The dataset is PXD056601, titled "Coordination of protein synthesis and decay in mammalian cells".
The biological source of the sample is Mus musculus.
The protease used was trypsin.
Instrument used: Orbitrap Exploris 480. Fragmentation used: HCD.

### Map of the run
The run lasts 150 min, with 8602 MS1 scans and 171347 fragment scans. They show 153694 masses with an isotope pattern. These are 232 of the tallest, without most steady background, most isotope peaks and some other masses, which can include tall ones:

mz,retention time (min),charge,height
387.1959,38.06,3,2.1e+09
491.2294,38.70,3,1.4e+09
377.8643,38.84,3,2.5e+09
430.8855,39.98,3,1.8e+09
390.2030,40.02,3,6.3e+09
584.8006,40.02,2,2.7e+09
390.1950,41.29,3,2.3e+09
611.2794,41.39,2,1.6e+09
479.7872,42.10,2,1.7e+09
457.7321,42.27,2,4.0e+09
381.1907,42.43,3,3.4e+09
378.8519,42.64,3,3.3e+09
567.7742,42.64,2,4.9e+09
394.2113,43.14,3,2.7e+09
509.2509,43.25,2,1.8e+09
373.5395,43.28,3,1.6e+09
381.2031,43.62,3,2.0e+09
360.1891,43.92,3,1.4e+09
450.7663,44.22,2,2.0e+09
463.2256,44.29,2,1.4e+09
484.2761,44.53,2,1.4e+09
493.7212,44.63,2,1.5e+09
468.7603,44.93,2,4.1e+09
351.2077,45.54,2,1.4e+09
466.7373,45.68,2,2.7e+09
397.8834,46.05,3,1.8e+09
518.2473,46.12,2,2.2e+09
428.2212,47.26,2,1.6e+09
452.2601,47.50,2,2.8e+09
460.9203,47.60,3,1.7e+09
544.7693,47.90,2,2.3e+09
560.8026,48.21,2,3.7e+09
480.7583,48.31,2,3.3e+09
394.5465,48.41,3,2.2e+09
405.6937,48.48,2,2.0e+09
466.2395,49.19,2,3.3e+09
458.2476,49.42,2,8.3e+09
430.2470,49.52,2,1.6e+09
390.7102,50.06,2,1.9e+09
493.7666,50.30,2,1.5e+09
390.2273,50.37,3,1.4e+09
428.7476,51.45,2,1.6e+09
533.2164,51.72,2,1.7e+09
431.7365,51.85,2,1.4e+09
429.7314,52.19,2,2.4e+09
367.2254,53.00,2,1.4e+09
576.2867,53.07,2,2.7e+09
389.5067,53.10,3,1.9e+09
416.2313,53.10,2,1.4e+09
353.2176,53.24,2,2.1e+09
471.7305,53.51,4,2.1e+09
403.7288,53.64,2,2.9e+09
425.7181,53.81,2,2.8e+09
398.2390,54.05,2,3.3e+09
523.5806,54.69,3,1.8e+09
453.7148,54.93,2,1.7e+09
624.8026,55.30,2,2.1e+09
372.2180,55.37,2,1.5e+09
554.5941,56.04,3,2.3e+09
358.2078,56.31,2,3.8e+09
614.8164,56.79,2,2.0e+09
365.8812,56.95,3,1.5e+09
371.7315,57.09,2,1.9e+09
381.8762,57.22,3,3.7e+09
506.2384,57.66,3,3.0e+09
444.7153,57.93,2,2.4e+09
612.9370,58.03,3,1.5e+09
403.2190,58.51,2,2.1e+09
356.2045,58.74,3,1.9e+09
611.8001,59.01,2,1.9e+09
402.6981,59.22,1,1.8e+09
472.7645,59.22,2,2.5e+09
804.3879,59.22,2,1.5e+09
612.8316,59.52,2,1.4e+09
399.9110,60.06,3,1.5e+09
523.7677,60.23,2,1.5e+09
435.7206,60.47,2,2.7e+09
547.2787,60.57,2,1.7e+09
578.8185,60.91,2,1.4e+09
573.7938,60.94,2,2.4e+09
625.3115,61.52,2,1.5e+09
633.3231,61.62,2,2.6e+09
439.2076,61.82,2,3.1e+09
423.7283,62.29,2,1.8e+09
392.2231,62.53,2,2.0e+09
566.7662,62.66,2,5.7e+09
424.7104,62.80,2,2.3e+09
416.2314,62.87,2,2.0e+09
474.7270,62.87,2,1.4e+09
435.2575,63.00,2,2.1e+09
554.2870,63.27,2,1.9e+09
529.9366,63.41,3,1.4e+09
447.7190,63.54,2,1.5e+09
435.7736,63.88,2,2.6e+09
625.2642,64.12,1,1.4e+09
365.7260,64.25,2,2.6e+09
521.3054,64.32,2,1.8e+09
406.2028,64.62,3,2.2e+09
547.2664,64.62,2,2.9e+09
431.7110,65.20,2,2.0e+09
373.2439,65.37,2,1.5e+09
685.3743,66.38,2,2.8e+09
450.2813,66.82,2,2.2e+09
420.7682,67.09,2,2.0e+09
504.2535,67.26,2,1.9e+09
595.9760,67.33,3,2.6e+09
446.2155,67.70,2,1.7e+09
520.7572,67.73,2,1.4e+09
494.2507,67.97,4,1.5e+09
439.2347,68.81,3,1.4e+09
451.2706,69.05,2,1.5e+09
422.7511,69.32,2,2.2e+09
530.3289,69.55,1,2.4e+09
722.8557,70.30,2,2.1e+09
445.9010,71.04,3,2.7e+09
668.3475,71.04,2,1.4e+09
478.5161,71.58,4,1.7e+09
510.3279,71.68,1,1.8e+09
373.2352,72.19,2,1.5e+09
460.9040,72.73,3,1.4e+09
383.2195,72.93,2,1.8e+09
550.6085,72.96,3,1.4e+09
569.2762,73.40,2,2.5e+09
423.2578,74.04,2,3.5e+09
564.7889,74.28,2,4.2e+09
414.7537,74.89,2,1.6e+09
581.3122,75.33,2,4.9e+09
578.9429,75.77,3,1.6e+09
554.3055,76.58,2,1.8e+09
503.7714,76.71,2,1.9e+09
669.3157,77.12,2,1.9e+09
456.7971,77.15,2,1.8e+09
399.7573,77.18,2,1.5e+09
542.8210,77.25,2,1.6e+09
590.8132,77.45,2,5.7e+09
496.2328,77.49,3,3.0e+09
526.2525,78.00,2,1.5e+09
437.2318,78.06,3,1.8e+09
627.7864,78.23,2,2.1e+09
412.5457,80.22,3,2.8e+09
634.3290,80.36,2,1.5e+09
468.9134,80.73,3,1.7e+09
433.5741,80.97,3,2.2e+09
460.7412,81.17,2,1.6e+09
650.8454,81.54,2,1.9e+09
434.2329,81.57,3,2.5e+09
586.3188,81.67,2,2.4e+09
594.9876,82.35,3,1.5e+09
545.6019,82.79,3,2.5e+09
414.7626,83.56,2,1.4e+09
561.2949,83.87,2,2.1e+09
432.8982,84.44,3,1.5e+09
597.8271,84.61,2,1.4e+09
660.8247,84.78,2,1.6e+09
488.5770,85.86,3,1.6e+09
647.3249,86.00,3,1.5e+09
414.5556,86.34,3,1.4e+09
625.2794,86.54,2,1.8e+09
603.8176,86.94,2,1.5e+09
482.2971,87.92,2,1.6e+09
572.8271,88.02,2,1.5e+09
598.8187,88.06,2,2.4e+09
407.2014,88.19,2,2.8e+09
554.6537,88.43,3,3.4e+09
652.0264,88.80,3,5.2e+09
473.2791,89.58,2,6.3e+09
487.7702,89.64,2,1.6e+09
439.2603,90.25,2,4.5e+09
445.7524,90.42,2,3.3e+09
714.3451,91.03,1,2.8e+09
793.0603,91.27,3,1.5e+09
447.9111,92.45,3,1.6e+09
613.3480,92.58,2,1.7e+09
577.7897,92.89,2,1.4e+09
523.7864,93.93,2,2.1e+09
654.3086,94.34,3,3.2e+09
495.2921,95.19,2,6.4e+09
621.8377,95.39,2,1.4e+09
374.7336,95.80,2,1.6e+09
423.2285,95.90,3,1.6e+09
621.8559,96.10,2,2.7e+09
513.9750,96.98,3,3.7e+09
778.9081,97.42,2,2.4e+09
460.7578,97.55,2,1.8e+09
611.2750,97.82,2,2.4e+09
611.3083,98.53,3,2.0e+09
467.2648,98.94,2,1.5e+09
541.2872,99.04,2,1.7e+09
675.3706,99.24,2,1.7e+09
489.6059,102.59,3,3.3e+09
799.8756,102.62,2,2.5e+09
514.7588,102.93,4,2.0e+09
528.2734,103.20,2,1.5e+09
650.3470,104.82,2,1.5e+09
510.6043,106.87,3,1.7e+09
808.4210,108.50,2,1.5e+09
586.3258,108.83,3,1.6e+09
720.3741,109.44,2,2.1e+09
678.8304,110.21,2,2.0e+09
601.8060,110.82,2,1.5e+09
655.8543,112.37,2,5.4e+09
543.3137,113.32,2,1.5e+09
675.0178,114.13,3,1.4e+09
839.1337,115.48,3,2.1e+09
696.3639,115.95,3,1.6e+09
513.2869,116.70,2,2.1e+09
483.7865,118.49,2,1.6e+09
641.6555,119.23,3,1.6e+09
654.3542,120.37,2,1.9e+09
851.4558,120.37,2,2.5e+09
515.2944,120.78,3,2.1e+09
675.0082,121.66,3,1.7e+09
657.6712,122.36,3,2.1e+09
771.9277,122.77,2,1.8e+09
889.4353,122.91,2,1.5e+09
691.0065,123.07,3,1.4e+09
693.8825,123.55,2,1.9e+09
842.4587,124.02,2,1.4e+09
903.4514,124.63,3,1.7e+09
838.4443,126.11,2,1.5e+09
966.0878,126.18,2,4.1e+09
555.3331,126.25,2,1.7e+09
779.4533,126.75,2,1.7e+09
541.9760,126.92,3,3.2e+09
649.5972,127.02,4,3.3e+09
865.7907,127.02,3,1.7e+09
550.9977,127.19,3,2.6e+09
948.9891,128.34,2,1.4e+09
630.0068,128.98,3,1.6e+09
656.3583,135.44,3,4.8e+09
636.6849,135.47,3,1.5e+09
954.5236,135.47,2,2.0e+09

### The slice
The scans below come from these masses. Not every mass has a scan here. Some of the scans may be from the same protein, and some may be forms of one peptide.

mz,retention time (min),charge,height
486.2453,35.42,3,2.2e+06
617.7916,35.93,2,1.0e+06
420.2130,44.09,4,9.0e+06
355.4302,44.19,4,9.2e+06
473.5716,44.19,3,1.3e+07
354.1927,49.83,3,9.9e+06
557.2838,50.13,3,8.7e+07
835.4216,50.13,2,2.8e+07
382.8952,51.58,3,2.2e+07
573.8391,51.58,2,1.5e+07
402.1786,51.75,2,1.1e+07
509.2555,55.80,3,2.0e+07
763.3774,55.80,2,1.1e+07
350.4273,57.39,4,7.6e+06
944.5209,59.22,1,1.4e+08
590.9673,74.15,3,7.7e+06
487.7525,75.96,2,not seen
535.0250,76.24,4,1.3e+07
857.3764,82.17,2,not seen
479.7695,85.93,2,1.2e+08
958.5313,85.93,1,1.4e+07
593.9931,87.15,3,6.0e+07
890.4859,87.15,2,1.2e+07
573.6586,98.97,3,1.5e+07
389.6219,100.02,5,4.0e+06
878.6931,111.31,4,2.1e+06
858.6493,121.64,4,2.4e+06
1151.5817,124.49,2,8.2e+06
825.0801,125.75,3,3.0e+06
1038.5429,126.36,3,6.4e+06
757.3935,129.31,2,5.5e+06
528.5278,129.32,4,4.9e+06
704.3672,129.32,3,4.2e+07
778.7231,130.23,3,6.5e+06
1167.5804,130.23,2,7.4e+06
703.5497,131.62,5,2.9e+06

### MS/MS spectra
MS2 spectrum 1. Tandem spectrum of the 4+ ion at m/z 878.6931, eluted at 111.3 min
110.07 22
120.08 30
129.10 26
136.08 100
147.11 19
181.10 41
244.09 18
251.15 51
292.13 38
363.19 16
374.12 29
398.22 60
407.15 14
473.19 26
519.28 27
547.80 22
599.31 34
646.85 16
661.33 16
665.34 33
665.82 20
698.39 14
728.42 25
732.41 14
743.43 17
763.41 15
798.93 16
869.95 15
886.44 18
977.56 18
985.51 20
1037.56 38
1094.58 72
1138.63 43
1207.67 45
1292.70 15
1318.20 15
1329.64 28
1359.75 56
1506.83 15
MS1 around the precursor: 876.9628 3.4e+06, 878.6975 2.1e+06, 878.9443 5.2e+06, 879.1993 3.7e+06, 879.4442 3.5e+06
Ion assignments: 136.08 -> Y immonium; 1094.58 -> y10; 251.15 -> internal-HI; 1207.67 -> y11; 1037.56 -> y9; 292.13 -> b2; 599.31 -> y5; 374.12 -> internal-DEE; 519.28 -> y9 2+; 129.10 -> y1-H2O; 473.19 -> internal-DEEV; 110.07 -> H immonium; 547.80 -> y10 2+; 147.11 -> y1; 244.09 -> internal-QD; 661.33 -> internal-PPEHIS; 363.19 -> y3; 698.39 -> y6; 407.15 -> b3
Best match: YQDEEVLPPEHISPQVTNEVLGPELVHVSEK
Est. probability: 90%

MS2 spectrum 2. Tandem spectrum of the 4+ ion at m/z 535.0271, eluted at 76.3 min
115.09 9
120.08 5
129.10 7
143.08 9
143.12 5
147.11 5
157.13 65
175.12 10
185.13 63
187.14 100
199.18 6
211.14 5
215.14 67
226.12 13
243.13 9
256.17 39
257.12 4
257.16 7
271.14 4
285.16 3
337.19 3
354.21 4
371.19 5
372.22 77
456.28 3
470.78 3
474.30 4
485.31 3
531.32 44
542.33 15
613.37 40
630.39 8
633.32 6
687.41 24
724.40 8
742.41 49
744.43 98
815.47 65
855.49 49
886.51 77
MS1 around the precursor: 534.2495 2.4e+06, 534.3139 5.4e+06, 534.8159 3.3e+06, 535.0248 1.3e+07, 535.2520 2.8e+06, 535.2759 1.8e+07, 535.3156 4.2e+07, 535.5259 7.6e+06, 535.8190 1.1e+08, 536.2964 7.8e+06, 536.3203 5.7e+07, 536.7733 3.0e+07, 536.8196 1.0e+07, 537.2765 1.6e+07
Ion assignments: 372.22 -> y4-H2O; 157.13 -> a2; 185.13 -> b2; 129.10 -> y1-H2O; 633.32 -> y6; 147.11 -> y1; 120.08 -> F immonium
Best match: AIGSKDDGKLDFSAVENGSVK
Est. probability: 60%
Competing matches: another sequence or form (40%)

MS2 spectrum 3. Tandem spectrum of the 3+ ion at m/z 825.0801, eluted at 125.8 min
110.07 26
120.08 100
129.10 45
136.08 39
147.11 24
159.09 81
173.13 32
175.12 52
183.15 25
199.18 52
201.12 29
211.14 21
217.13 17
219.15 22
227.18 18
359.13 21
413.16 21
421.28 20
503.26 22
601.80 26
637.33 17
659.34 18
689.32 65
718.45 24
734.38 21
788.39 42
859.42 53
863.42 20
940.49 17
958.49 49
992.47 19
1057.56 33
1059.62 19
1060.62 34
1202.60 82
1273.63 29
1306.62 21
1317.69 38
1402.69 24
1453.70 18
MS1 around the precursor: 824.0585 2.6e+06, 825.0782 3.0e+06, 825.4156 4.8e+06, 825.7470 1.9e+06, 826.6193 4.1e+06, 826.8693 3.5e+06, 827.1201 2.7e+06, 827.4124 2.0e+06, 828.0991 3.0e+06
Ion assignments: 1202.60 -> y10; 159.09 -> W immonium; 199.18 -> a2; 129.10 -> y1-H2O; 1273.63 -> y11; 601.80 -> y10 2+; 147.11 -> y1; 1402.69 -> y12; 359.13 -> internal-WGD; 734.38 -> y6; 863.42 -> y7; 992.47 -> y8; 227.18 -> b2; 637.33 -> y11 2+
Best match: LLWGDIMELEAPLEESESQRK
Est. probability: 90%

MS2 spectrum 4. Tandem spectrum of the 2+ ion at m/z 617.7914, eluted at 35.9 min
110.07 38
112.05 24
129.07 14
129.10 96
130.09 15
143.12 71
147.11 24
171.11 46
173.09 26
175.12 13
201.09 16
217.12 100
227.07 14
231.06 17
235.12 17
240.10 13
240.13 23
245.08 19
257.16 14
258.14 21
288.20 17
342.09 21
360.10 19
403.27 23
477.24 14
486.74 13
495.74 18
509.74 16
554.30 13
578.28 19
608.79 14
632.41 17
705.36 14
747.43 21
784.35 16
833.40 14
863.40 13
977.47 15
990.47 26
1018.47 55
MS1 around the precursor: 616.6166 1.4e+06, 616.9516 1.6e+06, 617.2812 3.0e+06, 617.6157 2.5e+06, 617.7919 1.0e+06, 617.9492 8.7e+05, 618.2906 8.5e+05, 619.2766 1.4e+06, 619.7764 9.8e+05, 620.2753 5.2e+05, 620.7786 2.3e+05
Ion assignments: 217.12 -> y2; 1018.47 -> b9; 110.07 -> H immonium; 990.47 -> a9; 784.35 -> b7; 509.74 -> b9 2+; 977.47 -> y9; 608.79 -> parent-H2O 2+; 240.10 -> b2-H2O; 863.40 -> b8-H2O
Best match: EQGPSREPHPT
Est. probability: 90%

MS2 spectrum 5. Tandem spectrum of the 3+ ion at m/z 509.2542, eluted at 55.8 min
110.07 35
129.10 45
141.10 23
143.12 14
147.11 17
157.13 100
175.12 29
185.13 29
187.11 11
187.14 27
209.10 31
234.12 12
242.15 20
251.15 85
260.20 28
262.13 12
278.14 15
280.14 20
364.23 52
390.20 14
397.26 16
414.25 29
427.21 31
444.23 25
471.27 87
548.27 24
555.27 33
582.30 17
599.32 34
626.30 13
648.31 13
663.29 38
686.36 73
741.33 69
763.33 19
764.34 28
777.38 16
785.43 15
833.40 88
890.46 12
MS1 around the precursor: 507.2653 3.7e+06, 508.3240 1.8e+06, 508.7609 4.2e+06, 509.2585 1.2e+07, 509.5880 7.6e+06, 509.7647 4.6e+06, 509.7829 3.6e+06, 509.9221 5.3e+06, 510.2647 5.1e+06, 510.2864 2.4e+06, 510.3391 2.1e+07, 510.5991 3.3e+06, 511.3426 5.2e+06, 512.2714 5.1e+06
Ion assignments: 471.27 -> y5; 686.36 -> y7; 741.33 -> b7; 110.07 -> H immonium; 599.32 -> y6; 555.27 -> b5; 427.21 -> b4; 209.10 -> b2; 175.12 -> y1; 414.25 -> y4; 280.14 -> b3; 582.30 -> y6-NH3; 278.14 -> b5 2+; 785.43 -> y8; 626.30 -> b6; 262.13 -> b3-H2O; 187.11 -> internal-VS
Best match: HAAFQADVSQGPAAR
Est. probability: 99%

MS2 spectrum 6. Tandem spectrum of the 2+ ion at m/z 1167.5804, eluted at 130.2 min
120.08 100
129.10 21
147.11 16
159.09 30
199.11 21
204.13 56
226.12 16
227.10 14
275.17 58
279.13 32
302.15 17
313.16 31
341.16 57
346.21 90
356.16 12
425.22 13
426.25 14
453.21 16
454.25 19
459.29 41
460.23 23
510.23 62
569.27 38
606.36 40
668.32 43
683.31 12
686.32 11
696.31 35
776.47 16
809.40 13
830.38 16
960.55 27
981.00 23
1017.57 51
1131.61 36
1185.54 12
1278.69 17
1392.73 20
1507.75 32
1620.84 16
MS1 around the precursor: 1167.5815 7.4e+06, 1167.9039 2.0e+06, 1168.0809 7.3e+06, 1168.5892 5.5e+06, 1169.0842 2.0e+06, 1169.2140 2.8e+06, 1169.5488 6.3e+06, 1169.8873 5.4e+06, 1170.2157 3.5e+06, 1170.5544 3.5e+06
Ion assignments: 120.08 -> F immonium; 346.21 -> y4; 510.23 -> b5-H2O; 275.17 -> y3; 341.16 -> internal-PGW; 204.13 -> y2; 1017.57 -> y11; 459.29 -> y5; 606.36 -> y6; 569.27 -> internal-PGWID; 1131.61 -> y12; 696.31 -> b6-H2O; 1507.75 -> y15; 159.09 -> W immonium; 960.55 -> y10; 981.00 -> y19 2+; 129.10 -> y1-H2O; 199.11 -> a2; 1392.73 -> y14; 454.25 -> internal-PGWI; 1278.69 -> y13; 302.15 -> internal-FPG; 1620.84 -> y16; 147.11 -> y1; 776.47 -> y8; 453.21 -> b4-H2O; 227.10 -> b2; 809.40 -> b7-H2O; 356.16 -> b3-H2O; 1185.54 -> b10-H2O; 683.31 -> internal-PGWIDN
Best match: EPFPGWIDNFNGPSGLFIAAGK
Est. probability: 99%

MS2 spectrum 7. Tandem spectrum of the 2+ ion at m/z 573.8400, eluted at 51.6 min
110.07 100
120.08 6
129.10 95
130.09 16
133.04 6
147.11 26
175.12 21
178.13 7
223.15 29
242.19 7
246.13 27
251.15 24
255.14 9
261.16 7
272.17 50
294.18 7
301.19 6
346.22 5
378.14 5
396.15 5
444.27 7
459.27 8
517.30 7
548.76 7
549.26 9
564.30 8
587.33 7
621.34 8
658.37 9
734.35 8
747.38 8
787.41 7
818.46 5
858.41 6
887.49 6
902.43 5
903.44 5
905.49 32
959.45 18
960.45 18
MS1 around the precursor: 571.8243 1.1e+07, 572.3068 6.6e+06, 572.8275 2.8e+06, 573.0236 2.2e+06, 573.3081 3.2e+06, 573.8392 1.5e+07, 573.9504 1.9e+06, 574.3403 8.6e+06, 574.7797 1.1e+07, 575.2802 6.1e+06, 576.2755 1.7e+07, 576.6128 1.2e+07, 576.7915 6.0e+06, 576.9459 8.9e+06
Ion assignments: 129.10 -> y1-H2O; 905.49 -> y8; 147.11 -> y1; 130.09 -> y1-NH3; 658.37 -> b6; 517.30 -> y9 2+; 242.19 -> b2; 887.49 -> b8; 818.46 -> y7
Best match: LKSSELQTIK
Est. probability: 99%
Likely also present: HLLGAEHGDEAQGGGLR/3 at m/z 572.95, with 175.12 -> y1; 251.15 -> b2; 459.27 -> y5; 587.33 -> y6; 621.34 -> b6; 787.41 -> y8; 902.43 -> y9; 959.45 -> y10

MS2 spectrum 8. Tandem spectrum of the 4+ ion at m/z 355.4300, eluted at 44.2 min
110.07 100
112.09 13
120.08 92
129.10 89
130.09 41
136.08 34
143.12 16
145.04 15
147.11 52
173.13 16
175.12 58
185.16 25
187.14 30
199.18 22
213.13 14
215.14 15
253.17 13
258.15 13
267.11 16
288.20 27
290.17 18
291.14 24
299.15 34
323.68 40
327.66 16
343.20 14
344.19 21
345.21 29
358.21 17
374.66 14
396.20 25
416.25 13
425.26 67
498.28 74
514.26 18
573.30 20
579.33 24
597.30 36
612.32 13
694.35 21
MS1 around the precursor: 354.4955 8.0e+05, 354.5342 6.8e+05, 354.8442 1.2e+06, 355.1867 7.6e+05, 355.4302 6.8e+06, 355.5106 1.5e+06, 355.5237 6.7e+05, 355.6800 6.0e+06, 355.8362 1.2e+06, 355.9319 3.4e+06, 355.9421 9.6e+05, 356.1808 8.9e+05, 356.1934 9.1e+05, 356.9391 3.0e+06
Ion assignments: 120.08 -> F immonium; 129.10 -> y1-H2O; 147.11 -> y1; 130.09 -> y1-NH3; 396.20 -> y6 2+; 579.33 -> y4; 694.35 -> y5; 290.17 -> y4 2+; 514.26 -> b4; 253.17 -> b2-NH3; 112.09 -> R-NH3 immonium; 258.15 -> y2-H2O
Best match: LRDENPDFREK
Est. probability: 99%

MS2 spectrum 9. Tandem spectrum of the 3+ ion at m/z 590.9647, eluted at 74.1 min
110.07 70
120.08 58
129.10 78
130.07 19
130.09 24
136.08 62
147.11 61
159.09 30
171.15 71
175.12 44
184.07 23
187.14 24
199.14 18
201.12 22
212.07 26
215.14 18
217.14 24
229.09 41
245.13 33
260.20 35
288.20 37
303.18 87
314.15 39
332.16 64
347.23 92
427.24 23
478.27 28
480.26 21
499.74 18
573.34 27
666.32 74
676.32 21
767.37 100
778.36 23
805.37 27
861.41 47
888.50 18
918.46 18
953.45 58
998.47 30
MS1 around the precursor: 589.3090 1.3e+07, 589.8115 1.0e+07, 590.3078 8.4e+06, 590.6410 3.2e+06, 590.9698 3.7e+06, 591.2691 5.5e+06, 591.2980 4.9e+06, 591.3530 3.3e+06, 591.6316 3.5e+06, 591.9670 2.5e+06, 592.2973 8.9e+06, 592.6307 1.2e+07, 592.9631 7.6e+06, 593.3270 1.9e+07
Ion assignments: 303.18 -> y2; 171.15 -> a2; 110.07 -> H immonium; 120.08 -> F immonium; 861.41 -> y7; 175.12 -> y1; 998.47 -> y8; 778.36 -> y13-NH3 2+; 499.74 -> y8 2+; 199.14 -> b2
Best match: VVQEFGLHSENLDQR
Est. probability: 90%

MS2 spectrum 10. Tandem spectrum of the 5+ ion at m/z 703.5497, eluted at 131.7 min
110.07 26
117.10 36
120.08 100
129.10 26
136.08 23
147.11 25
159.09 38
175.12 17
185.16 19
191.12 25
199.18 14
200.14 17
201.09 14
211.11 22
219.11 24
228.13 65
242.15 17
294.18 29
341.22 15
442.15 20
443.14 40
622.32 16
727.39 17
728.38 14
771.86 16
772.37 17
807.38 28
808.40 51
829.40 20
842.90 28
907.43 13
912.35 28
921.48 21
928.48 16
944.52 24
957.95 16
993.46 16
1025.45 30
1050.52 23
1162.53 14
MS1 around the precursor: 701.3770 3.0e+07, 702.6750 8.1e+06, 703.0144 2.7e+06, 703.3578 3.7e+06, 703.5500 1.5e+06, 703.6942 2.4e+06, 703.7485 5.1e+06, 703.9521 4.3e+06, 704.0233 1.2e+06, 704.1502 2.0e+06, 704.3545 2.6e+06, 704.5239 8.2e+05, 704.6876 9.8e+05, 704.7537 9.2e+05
Ion assignments: 120.08 -> F immonium; 228.13 -> b2; 294.18 -> y2; 842.90 -> y15 2+; 807.38 -> y14 2+; 129.10 -> y1-H2O; 110.07 -> H immonium; 147.11 -> y1; 211.11 -> b2-NH3; 200.14 -> a2; 772.37 -> y13 2+ 13C; 771.86 -> y13 2+; 957.95 -> y17 2+; 993.46 -> y18 2+
Best match: VQFAEAFATHIISLATEAAASHLDHETTQEFK
Est. probability: 90%

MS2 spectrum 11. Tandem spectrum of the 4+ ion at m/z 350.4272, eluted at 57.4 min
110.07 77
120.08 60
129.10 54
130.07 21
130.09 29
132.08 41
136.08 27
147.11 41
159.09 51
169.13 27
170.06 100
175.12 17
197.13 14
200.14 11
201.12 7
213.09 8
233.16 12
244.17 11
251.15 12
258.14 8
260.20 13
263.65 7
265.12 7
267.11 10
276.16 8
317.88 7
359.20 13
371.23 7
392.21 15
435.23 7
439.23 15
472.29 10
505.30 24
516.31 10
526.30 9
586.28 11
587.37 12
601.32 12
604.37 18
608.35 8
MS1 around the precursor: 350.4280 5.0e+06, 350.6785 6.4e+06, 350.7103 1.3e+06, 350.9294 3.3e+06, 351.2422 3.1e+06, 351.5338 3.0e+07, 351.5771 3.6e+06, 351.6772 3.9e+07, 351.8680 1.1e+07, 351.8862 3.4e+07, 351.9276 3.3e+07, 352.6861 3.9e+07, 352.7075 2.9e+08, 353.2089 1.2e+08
Ion assignments: 110.07 -> H immonium; 129.10 -> y1-H2O; 159.09 -> W immonium; 147.11 -> y1; 130.09 -> y1-NH3; 260.20 -> y2; 526.30 -> y4; 435.23 -> y7-H2O 2+; 371.23 -> y3-H2O; 263.65 -> y4 2+
Best match: WPDLHSHHELK
Est. probability: 90%

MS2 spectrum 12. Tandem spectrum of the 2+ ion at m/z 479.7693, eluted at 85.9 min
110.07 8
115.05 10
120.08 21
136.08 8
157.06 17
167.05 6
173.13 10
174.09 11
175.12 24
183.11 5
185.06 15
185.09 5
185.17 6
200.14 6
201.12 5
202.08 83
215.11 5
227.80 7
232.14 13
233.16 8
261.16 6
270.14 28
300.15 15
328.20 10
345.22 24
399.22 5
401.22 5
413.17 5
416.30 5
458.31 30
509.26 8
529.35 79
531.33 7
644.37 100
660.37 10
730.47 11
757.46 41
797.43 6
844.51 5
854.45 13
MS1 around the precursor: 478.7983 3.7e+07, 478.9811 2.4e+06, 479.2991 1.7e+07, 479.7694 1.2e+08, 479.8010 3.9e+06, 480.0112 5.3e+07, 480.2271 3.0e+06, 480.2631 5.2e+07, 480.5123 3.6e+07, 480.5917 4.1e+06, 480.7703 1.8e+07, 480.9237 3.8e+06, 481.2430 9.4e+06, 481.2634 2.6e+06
Ion assignments: 644.37 -> y6; 202.08 -> b2; 529.35 -> y5; 757.46 -> y7; 458.31 -> y4; 345.22 -> y3; 175.12 -> y1; 185.06 -> b2-NH3; 300.15 -> internal-IDA; 232.14 -> y2; 174.09 -> a2; 328.20 -> y3-NH3; 413.17 -> b4-NH3; 215.11 -> y2-NH3
Best match: SNIDALLGR
Est. probability: 99%
Likely also present: IFASIAPSIYGHEDIKR/4 at m/z 480.01, with 261.16 -> b2; 416.30 -> y3; 660.37 -> y5; 797.43 -> y6; 854.45 -> y7

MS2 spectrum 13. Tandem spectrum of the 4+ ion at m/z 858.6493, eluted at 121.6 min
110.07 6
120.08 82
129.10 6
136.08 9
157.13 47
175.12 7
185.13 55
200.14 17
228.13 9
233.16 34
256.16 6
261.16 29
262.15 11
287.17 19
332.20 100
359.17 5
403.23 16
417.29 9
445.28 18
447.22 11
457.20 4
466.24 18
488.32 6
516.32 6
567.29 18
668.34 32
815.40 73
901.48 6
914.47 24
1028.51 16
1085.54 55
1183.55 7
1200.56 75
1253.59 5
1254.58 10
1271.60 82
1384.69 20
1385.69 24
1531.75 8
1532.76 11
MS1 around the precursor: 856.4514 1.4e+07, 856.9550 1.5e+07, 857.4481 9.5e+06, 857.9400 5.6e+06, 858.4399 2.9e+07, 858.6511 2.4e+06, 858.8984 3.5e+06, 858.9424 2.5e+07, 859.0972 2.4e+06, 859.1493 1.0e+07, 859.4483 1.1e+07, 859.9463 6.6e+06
Ion assignments: 120.08 -> F immonium; 200.14 -> a2; 228.13 -> b2; 136.08 -> Y immonium; 110.07 -> H immonium; 129.10 -> y1-H2O; 359.17 -> b3
Best match: NIMVYNC[Carbamidomethyl]TTGSTNPFHWGEVEYHVISTFK
Est. probability: 60%
Competing matches: another sequence or form (40%)

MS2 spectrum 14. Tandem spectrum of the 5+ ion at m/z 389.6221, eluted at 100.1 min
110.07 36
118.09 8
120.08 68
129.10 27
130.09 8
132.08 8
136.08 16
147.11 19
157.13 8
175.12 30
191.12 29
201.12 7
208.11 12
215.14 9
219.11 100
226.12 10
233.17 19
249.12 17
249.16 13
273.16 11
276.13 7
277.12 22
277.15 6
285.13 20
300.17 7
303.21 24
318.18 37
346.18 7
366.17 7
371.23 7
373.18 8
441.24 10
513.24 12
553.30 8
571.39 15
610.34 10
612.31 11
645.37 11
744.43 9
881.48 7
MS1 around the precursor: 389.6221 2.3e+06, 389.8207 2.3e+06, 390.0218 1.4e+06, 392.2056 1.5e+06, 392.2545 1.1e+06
Ion assignments: 120.08 -> F immonium; 110.07 -> H immonium; 175.12 -> y1; 303.21 -> y2; 233.17 -> a2; 645.37 -> y5; 441.24 -> y7 2+; 610.34 -> y10 2+; 744.43 -> y6; 553.30 -> y9-NH3 2+; 881.48 -> y7; 366.17 -> internal-HLD
Best match: IFHLDVPQIHVNLDKR
Est. probability: 90%

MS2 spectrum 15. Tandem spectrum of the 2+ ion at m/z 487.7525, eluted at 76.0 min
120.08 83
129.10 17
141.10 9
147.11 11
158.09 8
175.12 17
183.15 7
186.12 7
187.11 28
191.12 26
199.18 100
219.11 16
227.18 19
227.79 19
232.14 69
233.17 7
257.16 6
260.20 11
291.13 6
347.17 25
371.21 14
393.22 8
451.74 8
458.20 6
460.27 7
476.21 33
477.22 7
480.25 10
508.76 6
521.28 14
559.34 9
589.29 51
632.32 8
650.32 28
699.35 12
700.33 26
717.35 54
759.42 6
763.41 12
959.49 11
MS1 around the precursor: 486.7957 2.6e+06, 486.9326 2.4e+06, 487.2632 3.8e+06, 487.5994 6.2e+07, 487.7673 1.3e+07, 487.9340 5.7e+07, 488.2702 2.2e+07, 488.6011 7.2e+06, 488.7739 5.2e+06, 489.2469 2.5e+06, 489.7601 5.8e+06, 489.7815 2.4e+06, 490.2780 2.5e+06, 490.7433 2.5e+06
Ion assignments: 120.08 -> F immonium; 476.21 -> internal-EQAF; 650.32 -> y5; 175.12 -> y1; 521.28 -> y4; 763.41 -> y6; 158.09 -> y1-NH3; 393.22 -> y3; 632.32 -> y5-H2O
Best match: NPLEQAFR
Est. probability: 90%

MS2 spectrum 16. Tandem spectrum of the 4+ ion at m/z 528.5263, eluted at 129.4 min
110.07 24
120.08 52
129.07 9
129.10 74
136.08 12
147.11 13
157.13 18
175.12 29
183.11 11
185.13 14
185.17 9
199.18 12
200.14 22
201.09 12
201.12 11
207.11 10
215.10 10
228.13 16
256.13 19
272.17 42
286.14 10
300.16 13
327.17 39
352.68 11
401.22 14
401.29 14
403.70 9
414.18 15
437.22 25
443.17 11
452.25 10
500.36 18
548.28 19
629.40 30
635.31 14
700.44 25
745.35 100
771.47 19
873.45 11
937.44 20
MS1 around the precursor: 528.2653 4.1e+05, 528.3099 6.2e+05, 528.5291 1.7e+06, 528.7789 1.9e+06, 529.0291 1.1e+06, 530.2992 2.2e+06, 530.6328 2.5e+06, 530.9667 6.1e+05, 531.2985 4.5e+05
Ion assignments: 120.08 -> F immonium; 272.17 -> y2; 175.12 -> y1; 110.07 -> H immonium; 200.14 -> a3; 937.44 -> y9; 548.28 -> y4; 228.13 -> b3; 401.22 -> y3; 635.31 -> y5; 300.16 -> internal-DAL; 352.68 -> y6-H2O 2+; 286.14 -> internal-AVD; 129.07 -> b2
Best match: GAVDALAAALAHISGASSFEPR
Est. probability: 90%

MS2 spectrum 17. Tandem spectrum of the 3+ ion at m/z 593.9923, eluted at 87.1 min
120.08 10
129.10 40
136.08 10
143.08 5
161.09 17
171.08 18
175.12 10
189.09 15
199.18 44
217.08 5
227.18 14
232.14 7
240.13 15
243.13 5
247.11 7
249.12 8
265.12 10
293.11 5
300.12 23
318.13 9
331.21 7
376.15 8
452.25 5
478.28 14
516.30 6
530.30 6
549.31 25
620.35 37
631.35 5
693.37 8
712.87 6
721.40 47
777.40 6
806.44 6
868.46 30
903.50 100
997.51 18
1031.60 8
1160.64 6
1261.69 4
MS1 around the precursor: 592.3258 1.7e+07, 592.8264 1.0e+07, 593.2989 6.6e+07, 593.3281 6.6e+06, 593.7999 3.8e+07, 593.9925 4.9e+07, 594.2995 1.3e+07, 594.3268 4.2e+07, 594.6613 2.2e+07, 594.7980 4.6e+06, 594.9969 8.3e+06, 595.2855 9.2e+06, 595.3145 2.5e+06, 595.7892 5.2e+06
Ion assignments: 903.50 -> y7; 199.18 -> a2; 227.18 -> b2; 136.08 -> Y immonium; 175.12 -> y1; 693.37 -> y5; 1031.60 -> y8; 530.30 -> y4; 806.44 -> y6; 777.40 -> y12 2+; 712.87 -> y11 2+; 1160.64 -> y9; 516.30 -> y8 2+; 452.25 -> y7 2+; 631.35 -> y10 2+; 1261.69 -> y10
Best match: LLEYTEKPLYQNLR
Est. probability: 99%
Likely also present: TSEFTAAFVGR/2 at m/z 593.30, with 189.09 -> b2; 232.14 -> y2; 318.13 -> b3; 331.21 -> y3; 478.28 -> y4; 549.31 -> y5; 620.35 -> y6; 721.40 -> y7; 868.46 -> y8; 997.51 -> y9

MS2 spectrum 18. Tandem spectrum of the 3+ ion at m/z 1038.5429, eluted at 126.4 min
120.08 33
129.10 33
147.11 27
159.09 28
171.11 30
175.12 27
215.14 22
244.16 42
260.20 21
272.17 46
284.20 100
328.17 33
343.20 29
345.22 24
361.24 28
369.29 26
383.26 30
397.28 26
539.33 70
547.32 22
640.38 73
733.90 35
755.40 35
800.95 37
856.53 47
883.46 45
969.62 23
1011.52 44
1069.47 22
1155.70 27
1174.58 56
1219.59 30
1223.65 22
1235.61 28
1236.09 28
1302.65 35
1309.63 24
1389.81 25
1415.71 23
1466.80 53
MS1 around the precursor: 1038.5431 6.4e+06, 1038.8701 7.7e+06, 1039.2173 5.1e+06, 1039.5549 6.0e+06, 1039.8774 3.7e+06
Ion assignments: none
Best match: no peptide assigned

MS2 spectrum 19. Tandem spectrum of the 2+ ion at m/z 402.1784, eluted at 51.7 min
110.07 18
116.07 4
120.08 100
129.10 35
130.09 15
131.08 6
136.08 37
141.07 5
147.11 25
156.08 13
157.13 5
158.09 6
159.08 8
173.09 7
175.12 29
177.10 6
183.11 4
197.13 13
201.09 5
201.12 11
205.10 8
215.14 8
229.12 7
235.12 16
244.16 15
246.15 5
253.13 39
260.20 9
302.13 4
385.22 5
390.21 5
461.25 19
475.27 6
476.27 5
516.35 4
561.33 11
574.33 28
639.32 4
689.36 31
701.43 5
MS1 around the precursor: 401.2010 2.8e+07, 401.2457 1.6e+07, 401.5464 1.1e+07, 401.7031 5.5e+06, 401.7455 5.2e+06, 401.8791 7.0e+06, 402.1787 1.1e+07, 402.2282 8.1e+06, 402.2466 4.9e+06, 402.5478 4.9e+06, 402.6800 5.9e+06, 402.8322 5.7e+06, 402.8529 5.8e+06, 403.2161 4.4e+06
Ion assignments: none
Best match: unknown

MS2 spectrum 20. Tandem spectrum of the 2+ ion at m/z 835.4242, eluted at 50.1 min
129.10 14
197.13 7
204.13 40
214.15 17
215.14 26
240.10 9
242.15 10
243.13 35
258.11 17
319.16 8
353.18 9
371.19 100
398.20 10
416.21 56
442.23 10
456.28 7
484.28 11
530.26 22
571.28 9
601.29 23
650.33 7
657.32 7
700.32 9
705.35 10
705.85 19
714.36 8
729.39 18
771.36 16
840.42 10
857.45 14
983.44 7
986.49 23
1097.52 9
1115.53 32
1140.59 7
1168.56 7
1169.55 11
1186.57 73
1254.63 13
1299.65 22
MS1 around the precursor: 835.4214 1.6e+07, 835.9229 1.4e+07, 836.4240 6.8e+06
Ion assignments: 371.19 -> b3; 1186.57 -> y11; 416.21 -> y4; 204.13 -> y2; 243.13 -> b2; 1115.53 -> y10; 215.14 -> a2; 601.29 -> y6; 986.49 -> y9; 1299.65 -> y12; 530.26 -> y5; 705.85 -> y13-NH3 2+; 729.39 -> y7; 214.15 -> internal-QI-CO; 258.11 -> internal-EQ; 129.10 -> y1-H2O; 857.45 -> y8; 1254.63 -> b11; 484.28 -> b4; 1169.55 -> y11-NH3; 442.23 -> internal-EQIA; 705.35 -> y13-H2O 2+; 242.15 -> internal-QI; 840.42 -> y8-NH3; 398.20 -> y4-H2O; 353.18 -> b3-H2O; 240.10 -> internal-EQ-H2O; 1097.52 -> y10-H2O; 319.16 -> y3; 714.36 -> y13 2+; 456.28 -> a4; 1140.59 -> b10; 1168.56 -> y11-H2O; 650.33 -> y12 2+
Best match: LEQIAEEQKANPDGK
Est. probability: 99%

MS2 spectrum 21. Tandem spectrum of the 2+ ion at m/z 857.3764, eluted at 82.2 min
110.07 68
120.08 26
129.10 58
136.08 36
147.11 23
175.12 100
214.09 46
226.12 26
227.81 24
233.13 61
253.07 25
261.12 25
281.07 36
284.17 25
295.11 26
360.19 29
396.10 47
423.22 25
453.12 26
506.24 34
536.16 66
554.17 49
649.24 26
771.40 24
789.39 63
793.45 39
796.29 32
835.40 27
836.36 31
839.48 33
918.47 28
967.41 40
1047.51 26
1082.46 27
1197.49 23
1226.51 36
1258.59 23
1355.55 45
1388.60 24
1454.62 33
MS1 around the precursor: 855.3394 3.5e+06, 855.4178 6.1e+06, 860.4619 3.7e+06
Ion assignments: 110.07 -> H immonium; 536.16 -> b5-H2O; 129.10 -> y1-H2O; 554.17 -> b5; 396.10 -> b3; 281.07 -> b2; 1226.51 -> b11-H2O; 796.29 -> b7; 918.47 -> y8; 120.08 -> F immonium; 1047.51 -> y9; 453.12 -> b4; 649.24 -> b6-H2O; 284.17 -> y2; 253.07 -> a2; 771.40 -> y7; 147.11 -> y1
Best match: C[Pyro-carbamidomethyl]HDGTLEFTSIDAHK
Est. probability: 75%
Competing matches: another sequence or form (25%)

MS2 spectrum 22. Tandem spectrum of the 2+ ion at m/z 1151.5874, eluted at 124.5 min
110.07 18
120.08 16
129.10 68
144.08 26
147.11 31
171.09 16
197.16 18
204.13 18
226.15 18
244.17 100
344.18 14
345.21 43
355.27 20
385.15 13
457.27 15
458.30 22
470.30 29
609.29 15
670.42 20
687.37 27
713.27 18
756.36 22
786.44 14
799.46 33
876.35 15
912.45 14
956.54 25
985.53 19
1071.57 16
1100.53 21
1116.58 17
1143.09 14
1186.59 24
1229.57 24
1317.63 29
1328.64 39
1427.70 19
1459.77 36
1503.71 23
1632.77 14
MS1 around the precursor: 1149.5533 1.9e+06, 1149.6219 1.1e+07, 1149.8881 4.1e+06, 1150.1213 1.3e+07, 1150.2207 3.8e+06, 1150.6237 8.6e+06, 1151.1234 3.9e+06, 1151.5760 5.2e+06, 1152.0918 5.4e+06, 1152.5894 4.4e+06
Ion assignments: 244.17 -> y2; 129.10 -> y1-H2O; 345.21 -> y3; 1328.64 -> b11-H2O; 799.46 -> b7; 147.11 -> y1; 1317.63 -> y12; 470.30 -> b4; 687.37 -> y6; 956.54 -> y9; 1186.59 -> y11; 1503.71 -> y13; 458.30 -> y4; 355.27 -> b3; 670.42 -> b6; 985.53 -> b8; 226.15 -> y2-H2O; 1116.58 -> b9; 1071.57 -> y10; 786.44 -> y7; 1632.77 -> y14; 1143.09 -> parent-NH3 2+
Best match: KLIDSLEWMDDGLVNDITPK
Est. probability: 99%

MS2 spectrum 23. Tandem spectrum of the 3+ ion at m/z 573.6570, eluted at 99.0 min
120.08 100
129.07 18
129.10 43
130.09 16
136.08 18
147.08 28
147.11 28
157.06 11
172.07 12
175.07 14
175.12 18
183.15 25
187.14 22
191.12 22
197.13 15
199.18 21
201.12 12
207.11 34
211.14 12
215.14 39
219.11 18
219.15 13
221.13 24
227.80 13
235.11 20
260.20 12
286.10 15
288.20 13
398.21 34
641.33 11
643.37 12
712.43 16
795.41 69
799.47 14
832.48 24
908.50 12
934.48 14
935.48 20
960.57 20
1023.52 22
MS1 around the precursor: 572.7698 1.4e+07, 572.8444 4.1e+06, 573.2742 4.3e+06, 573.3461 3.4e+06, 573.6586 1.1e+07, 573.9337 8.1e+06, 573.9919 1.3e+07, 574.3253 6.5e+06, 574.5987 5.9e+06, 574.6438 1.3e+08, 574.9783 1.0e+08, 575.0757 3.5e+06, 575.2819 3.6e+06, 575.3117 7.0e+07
Ion assignments: 129.10 -> y1-H2O; 147.11 -> y1; 147.08 -> a2; 832.48 -> y7; 960.57 -> y8; 130.09 -> y1-NH3; 286.10 -> b3-H2O; 175.07 -> b2; 260.20 -> y2; 643.37 -> y11-NH3 2+; 157.06 -> b2-H2O
Best match: SSELQTIKTELTQIK
Est. probability: 90%

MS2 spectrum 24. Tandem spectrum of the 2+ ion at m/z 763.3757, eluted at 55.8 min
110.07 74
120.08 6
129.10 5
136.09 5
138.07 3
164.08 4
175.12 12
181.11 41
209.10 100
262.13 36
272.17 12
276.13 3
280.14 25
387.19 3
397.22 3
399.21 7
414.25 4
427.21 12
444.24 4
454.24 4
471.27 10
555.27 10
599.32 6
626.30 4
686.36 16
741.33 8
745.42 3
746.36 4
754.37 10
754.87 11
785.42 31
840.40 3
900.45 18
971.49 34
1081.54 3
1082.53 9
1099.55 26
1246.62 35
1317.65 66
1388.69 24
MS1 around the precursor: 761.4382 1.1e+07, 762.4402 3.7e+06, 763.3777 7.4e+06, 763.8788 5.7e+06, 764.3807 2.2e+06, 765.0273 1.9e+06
The same neutral mass as scan 5, at another charge and at about the same time. Recurring here: that scan's b6, b7, y1, y4, y5, y6, y7 and y8.
Ion assignments: 209.10 -> b2; 110.07 -> H immonium; 1317.65 -> y13; 181.11 -> a2; 262.13 -> b3-H2O; 1246.62 -> y12; 971.49 -> y10; 785.42 -> y8; 1099.55 -> y11; 280.14 -> b3; 1388.69 -> y14; 900.45 -> y9; 686.36 -> y7; 427.21 -> b4; 175.12 -> y1; 754.87 -> parent-NH3 2+; 471.27 -> y5; 754.37 -> parent-H2O 2+; 555.27 -> b5; 1082.53 -> y11-NH3; 741.33 -> b7; 399.21 -> a4; 120.08 -> F immonium; 599.32 -> y6; 454.24 -> y5-NH3; 626.30 -> b6; 414.25 -> y4; 1081.54 -> y11-H2O; 276.13 -> internal-FQ; 840.40 -> b8; 397.22 -> y4-NH3
Best match: HAAFQADVSQGPAAR
Est. probability: 99%

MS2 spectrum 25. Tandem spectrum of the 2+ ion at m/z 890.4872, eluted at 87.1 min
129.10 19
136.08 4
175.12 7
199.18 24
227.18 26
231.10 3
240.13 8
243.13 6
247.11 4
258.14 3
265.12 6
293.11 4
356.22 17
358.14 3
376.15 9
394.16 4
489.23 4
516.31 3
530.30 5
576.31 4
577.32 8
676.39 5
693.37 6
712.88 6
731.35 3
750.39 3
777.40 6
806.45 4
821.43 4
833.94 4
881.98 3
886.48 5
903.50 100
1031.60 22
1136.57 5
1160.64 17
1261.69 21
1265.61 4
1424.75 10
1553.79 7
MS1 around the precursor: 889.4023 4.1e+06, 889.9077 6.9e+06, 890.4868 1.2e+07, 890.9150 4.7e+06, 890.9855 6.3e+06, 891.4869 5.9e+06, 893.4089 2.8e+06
The same neutral mass as scan 17, in a different charge state and at about the same time. Shared peaks include that scan's y6, y7, y8, y8 2+, y9, y10, y11 2+ and y12 2+.
Ion assignments: 903.50 -> y7; 227.18 -> b2; 199.18 -> a2; 1031.60 -> y8; 1261.69 -> y10; 356.22 -> b3; 1160.64 -> y9; 1424.75 -> y11; 376.15 -> internal-EYT-H2O; 240.13 -> internal-EK-H2O; 175.12 -> y1; 1553.79 -> y12; 243.13 -> internal-LE; 712.88 -> y11 2+; 265.12 -> internal-YT; 693.37 -> y5; 777.40 -> y12 2+; 530.30 -> y4; 886.48 -> y7-NH3; 394.16 -> internal-EYT; 247.11 -> internal-YT-H2O; 136.08 -> Y immonium; 806.45 -> y6; 293.11 -> internal-EY; 833.94 -> y13 2+; 231.10 -> internal-TE; 516.31 -> y8 2+; 258.14 -> internal-EK; 731.35 -> b6-H2O; 881.98 -> parent-NH3 2+
Best match: LLEYTEKPLYQNLR
Est. probability: 99%

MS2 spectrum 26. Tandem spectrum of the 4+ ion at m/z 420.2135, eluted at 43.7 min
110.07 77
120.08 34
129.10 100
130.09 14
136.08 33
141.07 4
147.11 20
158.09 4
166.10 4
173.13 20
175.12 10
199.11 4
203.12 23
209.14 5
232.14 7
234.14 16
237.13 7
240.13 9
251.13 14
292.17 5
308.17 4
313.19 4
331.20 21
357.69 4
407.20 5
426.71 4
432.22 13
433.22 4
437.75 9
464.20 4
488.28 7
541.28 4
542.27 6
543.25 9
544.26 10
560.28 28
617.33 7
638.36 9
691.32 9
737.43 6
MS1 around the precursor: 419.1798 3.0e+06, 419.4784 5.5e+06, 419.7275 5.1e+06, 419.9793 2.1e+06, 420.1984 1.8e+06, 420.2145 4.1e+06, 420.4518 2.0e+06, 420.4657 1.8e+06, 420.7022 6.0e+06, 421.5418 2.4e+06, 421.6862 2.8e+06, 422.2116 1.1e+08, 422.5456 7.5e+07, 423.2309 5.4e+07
Ion assignments: 129.10 -> y1-H2O; 110.07 -> H immonium; 331.20 -> y3; 147.11 -> y1; 234.14 -> y2; 130.09 -> y1-NH3; 542.27 -> y10 2+; 313.19 -> y3-H2O; 166.10 -> y3 2+; 199.11 -> b5 3+
Best match: HSLEKPDSENIPPSK
Est. probability: 65%
Competing matches: KYELKEPTEEQQR (10%); another sequence or form (25%)
Another sequence also explains some of the peaks.

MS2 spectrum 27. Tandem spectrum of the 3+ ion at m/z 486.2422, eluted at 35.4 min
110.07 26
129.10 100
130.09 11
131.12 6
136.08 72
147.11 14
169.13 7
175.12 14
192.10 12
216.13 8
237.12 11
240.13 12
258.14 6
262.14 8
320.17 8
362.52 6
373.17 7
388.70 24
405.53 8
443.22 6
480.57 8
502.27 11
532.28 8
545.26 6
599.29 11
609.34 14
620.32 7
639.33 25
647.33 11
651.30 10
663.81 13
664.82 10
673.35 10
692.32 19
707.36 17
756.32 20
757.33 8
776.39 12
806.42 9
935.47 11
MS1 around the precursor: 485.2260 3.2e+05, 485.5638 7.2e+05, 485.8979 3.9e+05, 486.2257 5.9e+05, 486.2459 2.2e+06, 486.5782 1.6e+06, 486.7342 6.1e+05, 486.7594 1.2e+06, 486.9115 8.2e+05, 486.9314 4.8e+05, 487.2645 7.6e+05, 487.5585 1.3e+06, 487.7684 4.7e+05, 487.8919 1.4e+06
Ion assignments: 129.10 -> y1-H2O; 136.08 -> Y immonium; 707.36 -> y6; 147.11 -> y1; 130.09 -> y1-NH3; 647.33 -> y11 2+; 935.47 -> y8; 237.12 -> a2; 651.30 -> b5; 806.42 -> y7; 532.28 -> y9 2+; 262.14 -> y2; 480.57 -> parent-NH3 3+; 620.32 -> y5; 373.17 -> y3-H2O
Best match: YTEKEVSTKEDK
Est. probability: 99%

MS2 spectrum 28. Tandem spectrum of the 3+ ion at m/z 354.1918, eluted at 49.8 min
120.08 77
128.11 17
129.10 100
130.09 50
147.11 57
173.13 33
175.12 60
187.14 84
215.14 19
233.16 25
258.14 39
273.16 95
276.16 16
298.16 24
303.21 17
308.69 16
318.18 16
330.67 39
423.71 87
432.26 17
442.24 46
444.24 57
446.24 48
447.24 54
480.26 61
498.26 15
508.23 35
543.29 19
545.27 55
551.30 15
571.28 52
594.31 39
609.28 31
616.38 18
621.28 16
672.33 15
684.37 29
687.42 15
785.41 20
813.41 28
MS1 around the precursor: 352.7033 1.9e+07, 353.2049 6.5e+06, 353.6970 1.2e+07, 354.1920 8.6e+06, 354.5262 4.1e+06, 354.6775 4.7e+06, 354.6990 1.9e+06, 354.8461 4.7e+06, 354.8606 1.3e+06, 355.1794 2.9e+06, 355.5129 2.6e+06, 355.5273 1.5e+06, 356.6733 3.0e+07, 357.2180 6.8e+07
Ion assignments: 129.10 -> y1-H2O; 480.26 -> y8 2+; 147.11 -> y1; 130.09 -> y1-NH3; 258.14 -> y2-H2O; 785.41 -> b7; 543.29 -> b5; 276.16 -> y2; 672.33 -> b6
Best match: TGRLDELEK
Est. probability: 98%

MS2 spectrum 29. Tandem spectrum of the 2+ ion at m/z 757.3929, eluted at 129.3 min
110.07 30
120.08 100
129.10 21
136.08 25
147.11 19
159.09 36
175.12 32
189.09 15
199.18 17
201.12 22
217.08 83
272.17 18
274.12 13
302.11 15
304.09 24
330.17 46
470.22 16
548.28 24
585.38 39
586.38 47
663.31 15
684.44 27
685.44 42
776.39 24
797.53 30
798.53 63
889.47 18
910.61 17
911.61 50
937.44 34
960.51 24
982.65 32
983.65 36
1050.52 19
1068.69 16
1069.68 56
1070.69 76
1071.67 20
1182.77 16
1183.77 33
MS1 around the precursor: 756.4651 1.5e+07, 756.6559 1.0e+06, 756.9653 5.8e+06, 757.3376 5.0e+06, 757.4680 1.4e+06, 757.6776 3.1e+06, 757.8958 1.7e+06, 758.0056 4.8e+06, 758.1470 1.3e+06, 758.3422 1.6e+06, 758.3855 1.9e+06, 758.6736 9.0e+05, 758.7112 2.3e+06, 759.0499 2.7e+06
Relative to scan 16, the neutral mass is about 597.30 Da lighter. The peaks in common include that scan's y1, y2, y4 and y9.
Ion assignments: 120.08 -> F immonium; 937.44 -> y9; 175.12 -> y1; 110.07 -> H immonium; 548.28 -> y4; 1050.52 -> y10; 272.17 -> y2
Best match: AALAHISGASSFEPR
Est. probability: 60%
Competing matches: another sequence or form (40%)

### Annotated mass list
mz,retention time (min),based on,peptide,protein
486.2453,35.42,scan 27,YTEKEVSTKEDK,Tut7
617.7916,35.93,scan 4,EQGPSREPHPT,Pcif1
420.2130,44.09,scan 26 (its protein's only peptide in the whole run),HSLEKPDSENIPPSK (uncertain),"Plekha6, if the peptide is right (rests on one peptide)"
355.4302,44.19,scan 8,LRDENPDFREK,Far1
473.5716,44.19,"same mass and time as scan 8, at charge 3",LRDENPDFREK,Far1
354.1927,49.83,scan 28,TGRLDELEK,Smad2
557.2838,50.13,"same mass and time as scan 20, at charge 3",LEQIAEEQKANPDGK,Raly
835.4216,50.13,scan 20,LEQIAEEQKANPDGK,Raly
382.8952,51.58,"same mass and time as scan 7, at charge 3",LKSSELQTIK,Raly
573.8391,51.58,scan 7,LKSSELQTIK,Raly
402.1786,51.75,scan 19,unknown,-
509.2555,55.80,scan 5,HAAFQADVSQGPAAR,Hsd17b8
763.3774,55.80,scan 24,HAAFQADVSQGPAAR,Hsd17b8
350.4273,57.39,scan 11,WPDLHSHHELK,Smad2
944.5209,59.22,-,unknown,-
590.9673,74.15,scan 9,VVQEFGLHSENLDQR,Tut7
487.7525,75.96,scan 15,NPLEQAFR,Far1
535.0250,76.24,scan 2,AIGSKDDGKLDFSAVENGSVK (uncertain),"Vrk1, if the peptide is right"
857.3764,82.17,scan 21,C[Pyro-carbamidomethyl]HDGTLEFTSIDAHK (uncertain),"Vrk1, if the peptide is right"
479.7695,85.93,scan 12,SNIDALLGR,Raly
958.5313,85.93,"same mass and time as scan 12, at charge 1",SNIDALLGR,Raly
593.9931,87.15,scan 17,LLEYTEKPLYQNLR,Vrk1
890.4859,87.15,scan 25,LLEYTEKPLYQNLR,Vrk1
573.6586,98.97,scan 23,SSELQTIKTELTQIK,Raly
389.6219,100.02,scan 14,IFHLDVPQIHVNLDKR,Akap11
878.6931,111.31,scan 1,YQDEEVLPPEHISPQVTNEVLGPELVHVSEK,Dlg1
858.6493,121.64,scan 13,NIMVYNC[Carbamidomethyl]TTGSTNPFHWGEVEYHVISTFK (uncertain),"Far1, if the peptide is right"
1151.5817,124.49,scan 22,KLIDSLEWMDDGLVNDITPK,Far1
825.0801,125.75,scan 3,LLWGDIMELEAPLEESESQRK,Ddx50
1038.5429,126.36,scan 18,unknown,-
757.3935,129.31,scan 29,AALAHISGASSFEPR (uncertain),"Ddx50, if the peptide is right"
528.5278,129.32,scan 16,GAVDALAAALAHISGASSFEPR,Ddx50
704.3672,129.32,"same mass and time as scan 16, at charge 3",GAVDALAAALAHISGASSFEPR,Ddx50
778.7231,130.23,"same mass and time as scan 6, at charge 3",EPFPGWIDNFNGPSGLFIAAGK,Far1
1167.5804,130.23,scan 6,EPFPGWIDNFNGPSGLFIAAGK,Far1
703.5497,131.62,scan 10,VQFAEAFATHIISLATEAAASHLDHETTQEFK,Akap11

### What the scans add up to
- Scans 3 and 16: 2 peptides of ATP-dependent RNA helicase DDX50 (Ddx50, Q99MJ9). These scans cover residues 5-25 and 554-575 of its 734 residues. Scan 29 may belong here too.
- Scans 6, 8, 15 and 22: 4 peptides of Fatty acyl-CoA reductase 1 (Far1, Q922J9). These scans cover residues 68-78, 176-195, 238-259 and 329-336 of its 515 residues. Scan 13 may belong here too.
- Scans 7, 12, 20 and 23: 4 peptides of RNA-binding protein Raly (Raly, Q64012). These scans cover residues 182-222 of its 312 residues.
- Scans 9 and 27: 2 peptides of Terminal uridylyltransferase 7 (Tut7, Q5BLK4). These scans cover residues 302-316 and 1394-1405 of its 1491 residues.
- Scans 10 and 14: 2 peptides of A kinase anchor protein 11 (Akap11, E9Q777). These scans cover residues 1188-1219 and 1615-1630 of its 1894 residues.
- Scans 11 and 28: 2 peptides of Mothers against decapentaplegic homolog 2 (Smad2, Q62432). These scans cover residues 55-63 and 134-144 of its 467 residues.